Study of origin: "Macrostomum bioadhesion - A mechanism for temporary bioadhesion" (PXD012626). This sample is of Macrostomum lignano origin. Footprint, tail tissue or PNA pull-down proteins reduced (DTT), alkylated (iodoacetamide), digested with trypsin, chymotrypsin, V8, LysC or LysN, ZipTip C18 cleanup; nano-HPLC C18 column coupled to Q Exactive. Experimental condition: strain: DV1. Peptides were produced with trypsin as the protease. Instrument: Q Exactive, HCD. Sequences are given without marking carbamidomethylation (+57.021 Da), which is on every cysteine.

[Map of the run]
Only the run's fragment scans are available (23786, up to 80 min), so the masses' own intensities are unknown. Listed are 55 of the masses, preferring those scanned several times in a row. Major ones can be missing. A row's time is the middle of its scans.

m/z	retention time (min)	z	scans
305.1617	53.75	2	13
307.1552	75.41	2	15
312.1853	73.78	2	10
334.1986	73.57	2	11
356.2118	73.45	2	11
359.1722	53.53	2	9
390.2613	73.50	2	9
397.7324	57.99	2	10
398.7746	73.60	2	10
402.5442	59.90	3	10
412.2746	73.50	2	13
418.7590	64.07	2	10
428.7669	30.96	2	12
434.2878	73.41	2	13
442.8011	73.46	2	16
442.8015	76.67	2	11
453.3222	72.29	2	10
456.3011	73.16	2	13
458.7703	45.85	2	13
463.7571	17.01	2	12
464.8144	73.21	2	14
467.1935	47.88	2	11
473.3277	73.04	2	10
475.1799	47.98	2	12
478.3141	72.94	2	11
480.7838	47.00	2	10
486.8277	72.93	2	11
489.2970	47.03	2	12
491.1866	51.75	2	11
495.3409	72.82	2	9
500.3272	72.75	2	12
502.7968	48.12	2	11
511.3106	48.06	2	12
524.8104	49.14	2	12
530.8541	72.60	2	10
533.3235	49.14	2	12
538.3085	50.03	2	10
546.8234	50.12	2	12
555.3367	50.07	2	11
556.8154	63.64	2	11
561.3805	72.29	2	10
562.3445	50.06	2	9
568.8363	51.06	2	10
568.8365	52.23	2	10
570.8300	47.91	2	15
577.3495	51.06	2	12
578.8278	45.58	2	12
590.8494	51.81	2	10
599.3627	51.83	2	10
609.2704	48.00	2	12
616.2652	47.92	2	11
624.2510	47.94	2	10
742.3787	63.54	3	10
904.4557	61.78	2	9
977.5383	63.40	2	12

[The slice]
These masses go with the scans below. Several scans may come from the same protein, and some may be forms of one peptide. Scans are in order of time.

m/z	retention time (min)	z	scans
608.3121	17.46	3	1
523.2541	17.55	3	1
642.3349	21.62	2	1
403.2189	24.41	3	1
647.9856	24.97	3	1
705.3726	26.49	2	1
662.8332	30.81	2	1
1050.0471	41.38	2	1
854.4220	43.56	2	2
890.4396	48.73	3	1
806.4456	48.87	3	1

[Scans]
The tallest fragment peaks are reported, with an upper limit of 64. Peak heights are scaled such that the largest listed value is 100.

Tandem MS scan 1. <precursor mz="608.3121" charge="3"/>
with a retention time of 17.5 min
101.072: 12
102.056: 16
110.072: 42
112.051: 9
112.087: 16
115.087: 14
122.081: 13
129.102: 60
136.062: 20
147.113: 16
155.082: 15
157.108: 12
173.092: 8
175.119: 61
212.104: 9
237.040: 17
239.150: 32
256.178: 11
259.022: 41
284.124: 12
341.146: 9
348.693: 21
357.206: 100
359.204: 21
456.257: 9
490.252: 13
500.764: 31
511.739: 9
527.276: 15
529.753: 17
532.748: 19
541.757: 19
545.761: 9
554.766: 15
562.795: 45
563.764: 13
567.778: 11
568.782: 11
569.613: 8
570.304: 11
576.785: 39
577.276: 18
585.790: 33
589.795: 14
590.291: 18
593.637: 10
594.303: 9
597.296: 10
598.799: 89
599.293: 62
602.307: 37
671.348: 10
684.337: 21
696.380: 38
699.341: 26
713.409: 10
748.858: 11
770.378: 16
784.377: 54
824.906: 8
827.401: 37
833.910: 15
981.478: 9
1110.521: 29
Best hit: VRAENEAGPGEPTRPSR
Posterior probability: 0.99
From: non-specific serine/threonine protein kinase (BOX15_Mlig034205g3, A0A267EX76)
Peak annotations:
- 102.056: imm E
- 112.087: imm R-NH3
- 155.082: int GP
- 157.108: y1-H2O+
- 175.119: y1+
- 212.104: int GPG
- 239.150: b2-NH3+
- 256.178: b2+
- 284.124: int PGE
- 341.146: int GPGE
- 348.693: y6-NH3++
- 357.206: y6++
- 359.204: y3+
- 456.257: b4+
- 490.252: y9-NH3++
- 527.276: y10++
- 562.795: y11++
- 570.304: b5+
- 602.307: prec-H2O+++
- 671.348: a6+
- 684.337: y13++
- 696.380: y6-NH3+
- 699.341: b6+
- 713.409: y6+
- 748.858: y14++
- 770.378: b7+
- 784.377: y15++
- 824.906: b16++
- 827.401: b8+
- 981.478: b10+
- 1110.521: b11+

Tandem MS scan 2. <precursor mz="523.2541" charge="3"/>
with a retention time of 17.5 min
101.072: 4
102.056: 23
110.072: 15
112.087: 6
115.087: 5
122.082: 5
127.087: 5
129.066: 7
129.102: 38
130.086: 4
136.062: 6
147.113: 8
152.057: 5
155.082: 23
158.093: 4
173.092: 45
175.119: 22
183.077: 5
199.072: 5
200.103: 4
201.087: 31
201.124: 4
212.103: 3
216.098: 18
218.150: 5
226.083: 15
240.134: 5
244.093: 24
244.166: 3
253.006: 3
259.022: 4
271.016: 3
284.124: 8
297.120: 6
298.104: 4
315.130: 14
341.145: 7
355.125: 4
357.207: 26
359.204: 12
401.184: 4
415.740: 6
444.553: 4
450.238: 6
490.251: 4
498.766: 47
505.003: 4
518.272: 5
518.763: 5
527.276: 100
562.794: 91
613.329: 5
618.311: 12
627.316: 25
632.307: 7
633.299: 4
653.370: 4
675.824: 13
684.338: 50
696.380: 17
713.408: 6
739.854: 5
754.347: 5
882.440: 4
Relative to scan 1, the neutral mass is about 255.17 Da lighter. Shared peaks include that scan's y1+, y3+, y6+, y6++, y10++, y11++ and y13++. Shifted by that mass: that scan's b4+ to 201.087 (b2+ here), b5+ to 315.130 (b3+ here).
Best hit: AENEAGPGEPTRPSR
Posterior probability: 0.99
From: non-specific serine/threonine protein kinase (BOX15_Mlig034205g3, A0A267EX76)
Peak annotations:
- 101.072: int AG-CO
- 102.056: imm E
- 112.087: imm R-NH3
- 127.087: int GP-CO
- 129.066: int AG
- 155.082: int GP
- 158.093: y1-NH3+
- 173.092: a2+
- 175.119: y1+
- 183.077: b2-H2O+
- 201.087: b2+
- 212.103: int GPG
- 216.098: int EN-CO
- 226.083: int EN-H2O
- 244.093: int EN
- 284.124: int PGE
- 297.120: b3-H2O+
- 298.104: b3-NH3+
- 315.130: b3+
- 341.145: int GPGE
- 357.207: y6++
- 359.204: y3+
- 450.238: y8++
- 490.251: y9-NH3++
- 498.766: y9++
- 518.272: y10-H2O++
- 518.763: y10-NH3++
- 527.276: y10++
- 562.794: y11++
- 618.311: y12-H2O++
- 627.316: y12++
- 675.824: y13-NH3++
- 684.338: y13++
- 696.380: y6-NH3+
- 713.408: y6+
- 739.854: y14-H2O++
- 882.440: y8-NH3+

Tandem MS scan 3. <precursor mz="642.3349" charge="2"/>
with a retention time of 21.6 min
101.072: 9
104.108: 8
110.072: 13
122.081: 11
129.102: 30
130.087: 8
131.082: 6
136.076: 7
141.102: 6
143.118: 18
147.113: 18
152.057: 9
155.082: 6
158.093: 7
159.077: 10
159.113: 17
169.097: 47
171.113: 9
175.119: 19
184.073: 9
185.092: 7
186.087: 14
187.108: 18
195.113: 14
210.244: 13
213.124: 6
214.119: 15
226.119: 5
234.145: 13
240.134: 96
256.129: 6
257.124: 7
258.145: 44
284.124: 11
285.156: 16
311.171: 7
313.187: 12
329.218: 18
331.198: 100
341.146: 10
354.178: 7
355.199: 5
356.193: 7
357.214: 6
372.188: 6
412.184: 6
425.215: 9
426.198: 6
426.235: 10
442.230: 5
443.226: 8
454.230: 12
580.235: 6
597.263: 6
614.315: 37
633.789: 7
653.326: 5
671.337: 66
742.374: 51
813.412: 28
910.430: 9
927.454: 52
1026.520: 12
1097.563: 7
Best hit: VSAVNAAGPGEPSK
Posterior probability: 0.99
From: non-specific serine/threonine protein kinase (BOX15_Mlig034205g3, A0A267EX76)
Peak annotations:
- 129.102: y1-H2O+
- 130.087: y1-NH3+
- 131.082: int SA-CO
- 143.118: int AV-CO
- 147.113: y1+
- 155.082: int GP
- 158.093: int NA-CO
- 159.077: int SA
- 159.113: a2+
- 169.097: b2-H2O+
- 171.113: int AV
- 185.092: int PS
- 186.087: int NA
- 187.108: b2+
- 214.119: int VN
- 226.119: int AGP
- 234.145: y2+
- 240.134: b3-H2O+
- 257.124: int NAA
- 258.145: b3+
- 284.124: int PGE
- 285.156: int AVN
- 313.187: y3-H2O+
- 329.218: a4+
- 331.198: y3+
- 341.146: int GPGE
- 356.193: int AVNA
- 357.214: b4+
- 372.188: int SAVN
- 442.230: y4-H2O+
- 454.230: b5-NH3+
- 614.315: y6+
- 653.326: b8-NH3+
- 671.337: y7+
- 742.374: y8+
- 813.412: y9+
- 910.430: y10-NH3+
- 927.454: y10+
- 1026.520: y11+
- 1097.563: y12+

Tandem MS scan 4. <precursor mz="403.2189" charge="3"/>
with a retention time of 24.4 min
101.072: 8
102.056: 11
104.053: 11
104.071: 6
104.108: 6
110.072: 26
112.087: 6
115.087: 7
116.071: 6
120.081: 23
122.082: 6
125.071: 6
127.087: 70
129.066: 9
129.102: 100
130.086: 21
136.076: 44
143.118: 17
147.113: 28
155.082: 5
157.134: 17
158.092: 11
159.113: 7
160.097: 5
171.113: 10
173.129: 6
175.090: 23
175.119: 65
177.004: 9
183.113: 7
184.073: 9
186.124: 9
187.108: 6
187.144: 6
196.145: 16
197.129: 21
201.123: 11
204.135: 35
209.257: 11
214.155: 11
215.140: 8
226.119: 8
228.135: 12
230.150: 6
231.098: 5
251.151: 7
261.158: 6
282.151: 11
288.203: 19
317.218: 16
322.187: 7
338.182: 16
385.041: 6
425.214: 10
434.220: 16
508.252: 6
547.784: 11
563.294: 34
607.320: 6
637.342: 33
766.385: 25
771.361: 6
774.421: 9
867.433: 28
Best hit: IGGLTEGNKYR
Posterior probability: 0.99
From: non-specific serine/threonine protein kinase (BOX15_Mlig034205g3, A0A267EX76)
Peak annotations:
- 102.056: imm E
- 112.087: imm R-NH3
- 136.076: imm Y
- 143.118: a2+
- 158.092: y1-NH3+
- 171.113: b2+
- 175.119: y1+
- 228.135: b3+
- 282.151: y4-NH3++
- 338.182: y2+
- 425.214: y7-H2O++
- 434.220: y7++
- 547.784: y10++
- 563.294: y4-NH3+
- 637.342: y5+
- 766.385: y6+
- 867.433: y7+

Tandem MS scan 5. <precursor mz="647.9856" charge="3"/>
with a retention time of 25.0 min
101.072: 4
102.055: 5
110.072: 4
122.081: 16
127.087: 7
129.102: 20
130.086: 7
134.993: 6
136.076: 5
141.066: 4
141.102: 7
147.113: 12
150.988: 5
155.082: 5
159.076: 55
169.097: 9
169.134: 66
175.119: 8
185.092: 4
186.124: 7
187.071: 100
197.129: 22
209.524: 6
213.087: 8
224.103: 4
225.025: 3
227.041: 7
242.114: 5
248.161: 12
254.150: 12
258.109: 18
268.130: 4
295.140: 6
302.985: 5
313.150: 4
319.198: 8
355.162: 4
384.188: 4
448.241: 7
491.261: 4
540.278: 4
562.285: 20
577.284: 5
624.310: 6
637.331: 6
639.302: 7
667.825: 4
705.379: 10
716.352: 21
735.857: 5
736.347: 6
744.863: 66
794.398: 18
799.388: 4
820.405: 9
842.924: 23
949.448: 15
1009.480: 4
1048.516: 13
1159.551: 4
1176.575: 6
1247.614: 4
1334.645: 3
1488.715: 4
Best hit: DAAPVGPSAQVEDKEEATK
Posterior probability: 0.99
From: non-specific serine/threonine protein kinase (BOX15_Mlig034205g3, A0A267EX76)
Peak annotations:
- 101.072: imm Q
- 102.055: imm E
- 127.087: int GP-CO
- 129.102: y1-H2O+
- 130.086: y1-NH3+
- 141.102: int AP-CO
- 147.113: y1+
- 155.082: int GP
- 159.076: a2+
- 169.097: int AP
- 169.134: int PV-CO
- 185.092: int PS
- 187.071: b2+
- 197.129: int PV
- 224.103: int GPS-H2O
- 242.114: int GPS
- 248.161: y2+
- 254.150: int PVG
- 258.109: b3+
- 313.150: int GPSA
- 319.198: y3+
- 355.162: b4+
- 384.188: int PSAQ
- 448.241: y4+
- 562.285: y16+++
- 577.284: y5+
- 624.310: y11++
- 667.825: y12++
- 705.379: y6+
- 716.352: y13++
- 735.857: y14-H2O++
- 736.347: y14-NH3++
- 744.863: y14++
- 794.398: y15++
- 820.405: y7+
- 842.924: y16++
- 949.448: y8+
- 1048.516: y9+
- 1159.551: y10-NH3+
- 1176.575: y10+
- 1247.614: y11+
- 1334.645: y12+
- 1488.715: y14+

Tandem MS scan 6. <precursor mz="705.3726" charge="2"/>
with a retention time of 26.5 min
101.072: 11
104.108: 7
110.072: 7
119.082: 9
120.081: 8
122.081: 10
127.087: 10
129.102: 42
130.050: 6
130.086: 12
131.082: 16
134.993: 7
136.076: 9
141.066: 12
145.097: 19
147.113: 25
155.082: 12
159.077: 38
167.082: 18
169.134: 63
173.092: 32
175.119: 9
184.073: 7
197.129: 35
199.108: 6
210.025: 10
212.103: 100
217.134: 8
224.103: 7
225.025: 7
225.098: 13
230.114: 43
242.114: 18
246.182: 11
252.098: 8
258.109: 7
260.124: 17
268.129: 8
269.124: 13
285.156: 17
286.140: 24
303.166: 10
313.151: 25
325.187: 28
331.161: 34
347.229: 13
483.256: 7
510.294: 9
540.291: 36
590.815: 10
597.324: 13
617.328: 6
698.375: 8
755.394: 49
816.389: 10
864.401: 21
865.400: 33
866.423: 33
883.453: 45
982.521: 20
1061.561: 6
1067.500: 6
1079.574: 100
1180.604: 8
Best hit: ASATPVQGTSYTVK
Posterior probability: 0.90
From: non-specific serine/threonine protein kinase (BOX15_Mlig034205g3, A0A267EX76)
Peak annotations:
- 101.072: imm Q
- 129.102: y1-H2O+
- 130.086: y1-NH3+
- 131.082: a2+
- 136.076: imm Y
- 141.066: b2-H2O+
- 145.097: int AT-CO
- 147.113: y1+
- 155.082: int AT-H2O
- 159.077: b2+
- 169.134: int PV-CO
- 173.092: int AT
- 197.129: int PV
- 199.108: int TP
- 212.103: b3-H2O+
- 230.114: b3+
- 242.114: int SAT-H2O
- 246.182: y2+
- 260.124: int SAT
- 285.156: int VQG
- 303.166: a4+
- 313.151: b4-H2O+
- 325.187: int PVQ
- 331.161: b4+
- 347.229: y3+
- 483.256: y9-NH3++
- 510.294: y4+
- 540.291: y10++
- 590.815: y11++
- 597.324: y5+
- 617.328: y12-H2O++
- 698.375: y6+
- 755.394: y7+
- 866.423: y8-NH3+
- 883.453: y8+
- 982.521: y9+
- 1061.561: y10-H2O+
- 1079.574: y10+

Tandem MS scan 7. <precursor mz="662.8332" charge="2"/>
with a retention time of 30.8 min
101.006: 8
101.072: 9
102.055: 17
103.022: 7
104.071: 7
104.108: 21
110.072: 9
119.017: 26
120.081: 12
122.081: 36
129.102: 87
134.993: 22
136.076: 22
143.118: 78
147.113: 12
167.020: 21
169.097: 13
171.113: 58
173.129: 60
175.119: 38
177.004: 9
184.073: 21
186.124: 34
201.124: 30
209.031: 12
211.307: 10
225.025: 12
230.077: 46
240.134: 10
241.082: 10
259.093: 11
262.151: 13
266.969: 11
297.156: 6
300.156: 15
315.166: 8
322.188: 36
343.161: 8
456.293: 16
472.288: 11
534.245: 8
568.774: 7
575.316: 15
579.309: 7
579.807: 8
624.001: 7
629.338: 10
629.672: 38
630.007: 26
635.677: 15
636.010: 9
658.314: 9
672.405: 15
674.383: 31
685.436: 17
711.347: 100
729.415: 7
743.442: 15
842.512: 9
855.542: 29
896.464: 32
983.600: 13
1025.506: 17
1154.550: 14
Best hit: GLEEGKPYEFR
Posterior probability: 0.99
From: non-specific serine/threonine protein kinase (BOX15_Mlig034205g3, A0A267EX76)
Peak annotations:
- 102.055: imm E
- 120.081: imm F
- 136.076: imm Y
- 143.118: a2+
- 171.113: b2+
- 175.119: y1+
- 297.156: int EGK-H2O
- 300.156: b3+
- 315.166: int EGK
- 322.188: y2+
- 568.774: y9-H2O++
- 711.347: y5+
- 896.464: y7+
- 1025.506: y8+
- 1154.550: y9+

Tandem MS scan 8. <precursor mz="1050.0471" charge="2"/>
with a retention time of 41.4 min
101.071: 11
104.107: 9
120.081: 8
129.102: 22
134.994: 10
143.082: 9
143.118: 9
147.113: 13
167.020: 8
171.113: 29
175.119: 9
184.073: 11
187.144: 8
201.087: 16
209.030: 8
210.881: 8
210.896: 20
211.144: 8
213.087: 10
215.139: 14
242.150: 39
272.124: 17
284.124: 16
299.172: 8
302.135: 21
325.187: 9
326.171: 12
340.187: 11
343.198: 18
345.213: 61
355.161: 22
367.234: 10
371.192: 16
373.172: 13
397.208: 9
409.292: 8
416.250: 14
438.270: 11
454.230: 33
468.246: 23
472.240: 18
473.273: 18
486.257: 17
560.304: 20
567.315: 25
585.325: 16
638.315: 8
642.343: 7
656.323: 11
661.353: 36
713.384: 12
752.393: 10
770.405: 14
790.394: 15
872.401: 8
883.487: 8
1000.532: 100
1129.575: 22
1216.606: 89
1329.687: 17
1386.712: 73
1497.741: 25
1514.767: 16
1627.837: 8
Best hit: VAAETLQGISEPLETSGAPTK
Posterior probability: 0.99
From: non-specific serine/threonine protein kinase (BOX15_Mlig034205g3, A0A267EX76)
Peak annotations:
- 101.071: imm Q
- 129.102: y1-H2O+
- 143.082: int AA
- 143.118: a2+
- 147.113: y1+
- 171.113: b2+
- 187.144: int TL-CO
- 201.087: int AE
- 211.144: int PL
- 215.139: int TL
- 242.150: b3+
- 272.124: int AAE
- 284.124: int AET-H2O
- 299.172: int LQG
- 302.135: int AET
- 340.187: int EPL
- 343.198: a4+
- 345.213: y3+
- 371.192: b4+
- 373.172: int AAET
- 416.250: y4+
- 454.230: b5-H2O+
- 472.240: b5+
- 473.273: y5+
- 560.304: y6+
- 567.315: b6-H2O+
- 585.325: b6+
- 661.353: y7+
- 713.384: b7+
- 752.393: b8-H2O+
- 770.405: b8+
- 790.394: y8+
- 883.487: b9+
- 1000.532: y10+
- 1129.575: y11+
- 1216.606: y12+
- 1329.687: y13+
- 1386.712: y14+
- 1497.741: y15-NH3+
- 1514.767: y15+

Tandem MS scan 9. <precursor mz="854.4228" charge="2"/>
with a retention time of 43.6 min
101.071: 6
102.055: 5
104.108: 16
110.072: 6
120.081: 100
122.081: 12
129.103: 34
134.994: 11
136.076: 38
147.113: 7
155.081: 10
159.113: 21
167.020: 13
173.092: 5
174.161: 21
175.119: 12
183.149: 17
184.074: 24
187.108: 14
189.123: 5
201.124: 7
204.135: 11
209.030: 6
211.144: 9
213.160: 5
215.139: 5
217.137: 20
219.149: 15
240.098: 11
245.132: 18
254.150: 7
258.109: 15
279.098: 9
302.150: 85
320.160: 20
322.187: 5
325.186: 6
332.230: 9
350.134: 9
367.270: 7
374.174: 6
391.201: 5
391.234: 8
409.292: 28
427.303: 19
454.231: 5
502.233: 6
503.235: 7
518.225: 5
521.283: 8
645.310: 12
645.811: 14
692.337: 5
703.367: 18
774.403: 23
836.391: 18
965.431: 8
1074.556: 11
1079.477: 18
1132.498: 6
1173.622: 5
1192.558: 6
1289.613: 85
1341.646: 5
Best hit: ATFVPLNEGEEAQFR
Posterior probability: 0.99
From: non-specific serine/threonine protein kinase (BOX15_Mlig034205g3, A0A267EX76)
Peak annotations:
- 101.071: imm Q
- 102.055: imm E
- 120.081: imm F
- 155.081: b2-H2O+
- 173.092: b2+
- 175.119: y1+
- 302.150: b3-H2O+
- 320.160: b3+
- 322.187: y2+
- 325.186: int PLN
- 454.231: int PLNE
- 521.283: y4+
- 645.310: y11++
- 645.811: y11++ M+1
- 836.391: y7+
- 965.431: y8+
- 1079.477: y9+
- 1192.558: y10+
- 1289.613: y11+

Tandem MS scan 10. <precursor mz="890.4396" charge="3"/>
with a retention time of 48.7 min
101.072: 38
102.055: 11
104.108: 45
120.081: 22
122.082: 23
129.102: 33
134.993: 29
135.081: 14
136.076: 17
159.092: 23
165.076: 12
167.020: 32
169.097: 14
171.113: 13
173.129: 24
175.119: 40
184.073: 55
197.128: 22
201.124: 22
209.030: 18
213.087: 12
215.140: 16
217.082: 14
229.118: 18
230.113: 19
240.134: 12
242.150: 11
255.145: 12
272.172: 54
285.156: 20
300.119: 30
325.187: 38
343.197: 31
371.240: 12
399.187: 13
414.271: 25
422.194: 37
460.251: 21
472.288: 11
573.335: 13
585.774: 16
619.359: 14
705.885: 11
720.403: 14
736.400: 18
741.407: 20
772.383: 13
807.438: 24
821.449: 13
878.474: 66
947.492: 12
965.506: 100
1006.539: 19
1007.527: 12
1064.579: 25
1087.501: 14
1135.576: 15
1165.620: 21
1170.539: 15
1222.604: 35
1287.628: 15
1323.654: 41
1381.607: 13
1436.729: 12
Best hit: LDTQKGEWETVSETVSGTTFTVPR via the M+1 peak
Posterior probability: 0.99
From: non-specific serine/threonine protein kinase (BOX15_Mlig034205g3, A0A267EX76)
Peak annotations:
- 101.072: imm Q
- 102.055: imm E
- 120.081: imm F
- 159.092: imm W
- 175.119: y1+
- 201.124: a2+
- 229.118: b2+
- 255.145: y2-NH3+
- 272.172: y2+
- 371.240: y3+
- 472.288: y4+
- 585.774: b10-H2O++
- 619.359: y5+
- 720.403: y6+
- 772.383: b7+
- 821.449: y7+
- 878.474: y8+
- 947.492: y9-H2O+
- 965.506: y9+
- 1064.579: y10+
- 1087.501: b9+
- 1165.620: y11+
- 1170.539: b10-H2O+
- 1287.628: b11+

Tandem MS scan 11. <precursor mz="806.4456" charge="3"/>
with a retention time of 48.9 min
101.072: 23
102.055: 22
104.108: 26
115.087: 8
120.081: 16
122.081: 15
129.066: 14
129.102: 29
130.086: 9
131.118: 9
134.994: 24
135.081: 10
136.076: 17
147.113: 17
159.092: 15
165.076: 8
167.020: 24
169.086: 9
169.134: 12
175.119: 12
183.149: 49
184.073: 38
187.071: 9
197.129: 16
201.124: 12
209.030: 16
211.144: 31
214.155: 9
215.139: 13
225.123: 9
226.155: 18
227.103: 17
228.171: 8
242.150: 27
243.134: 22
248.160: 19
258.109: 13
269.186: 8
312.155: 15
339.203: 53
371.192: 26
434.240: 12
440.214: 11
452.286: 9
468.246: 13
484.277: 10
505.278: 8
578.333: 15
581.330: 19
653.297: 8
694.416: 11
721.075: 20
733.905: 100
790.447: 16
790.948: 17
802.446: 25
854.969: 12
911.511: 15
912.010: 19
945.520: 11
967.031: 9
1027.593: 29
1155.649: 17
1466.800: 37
Best hit: AGEPLQLEIPVDGAPKPTVAWTK
Posterior probability: 0.99
From: non-specific serine/threonine protein kinase (BOX15_Mlig034205g3, A0A267EX76)
Peak annotations:
- 101.072: a2+
- 102.055: imm E
- 129.066: b2+
- 129.102: y1-H2O+
- 130.086: y1-NH3+
- 147.113: y1+
- 159.092: imm W
- 248.160: y2+
- 258.109: b3+
- 312.155: int PVD
- 339.203: int PLQ
- 371.192: int QLE
- 434.240: y3+
- 440.214: int PVDGA
- 452.286: int PLQL
- 468.246: b5+
- 484.277: int LQLE
- 505.278: y4+
- 578.333: y11++
- 581.330: int PLQLE
- 694.416: int PLQLEI
- 733.905: y14++
- 790.447: y15++
- 790.948: y15++ M+1
- 802.446: y7+
- 854.969: y16++
- 911.511: y17++
- 912.010: y17++ M+1
- 967.031: y18-NH3++
- 1027.593: y9+
- 1155.649: y11+
- 1466.800: y14+

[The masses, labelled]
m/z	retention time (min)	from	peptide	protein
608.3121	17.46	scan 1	VRAENEAGPGEPTRPSR	non-specific serine/threonine protein kinase (A0A267EX76)
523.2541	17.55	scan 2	AENEAGPGEPTRPSR	non-specific serine/threonine protein kinase (A0A267EX76)
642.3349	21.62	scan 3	VSAVNAAGPGEPSK	non-specific serine/threonine protein kinase (A0A267EX76)
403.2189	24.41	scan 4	IGGLTEGNKYR	non-specific serine/threonine protein kinase (A0A267EX76)
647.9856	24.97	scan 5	DAAPVGPSAQVEDKEEATK	non-specific serine/threonine protein kinase (A0A267EX76)
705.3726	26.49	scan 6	ASATPVQGTSYTVK	non-specific serine/threonine protein kinase (A0A267EX76)
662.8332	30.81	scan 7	GLEEGKPYEFR	non-specific serine/threonine protein kinase (A0A267EX76)
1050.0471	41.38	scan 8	VAAETLQGISEPLETSGAPTK	non-specific serine/threonine protein kinase (A0A267EX76)
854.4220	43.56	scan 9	ATFVPLNEGEEAQFR	non-specific serine/threonine protein kinase (A0A267EX76)
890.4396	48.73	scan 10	LDTQKGEWETVSETVSGTTFTVPR via the M+1 peak	non-specific serine/threonine protein kinase (A0A267EX76)
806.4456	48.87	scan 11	AGEPLQLEIPVDGAPKPTVAWTK	non-specific serine/threonine protein kinase (A0A267EX76)

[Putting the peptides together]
- Scans 1, 2, 3, 4, 5, 6, 7, 8, 9, 10 and 11: 11 peptides of non-specific serine/threonine protein kinase (BOX15_Mlig034205g3, A0A267EX76). These scans cover residues 1591-1601, 1865-1888, 1899-1919, 2048-2089, 2308-2321, 2392-2423, 2598-2608 and 2685-2698 of its 3914 residues.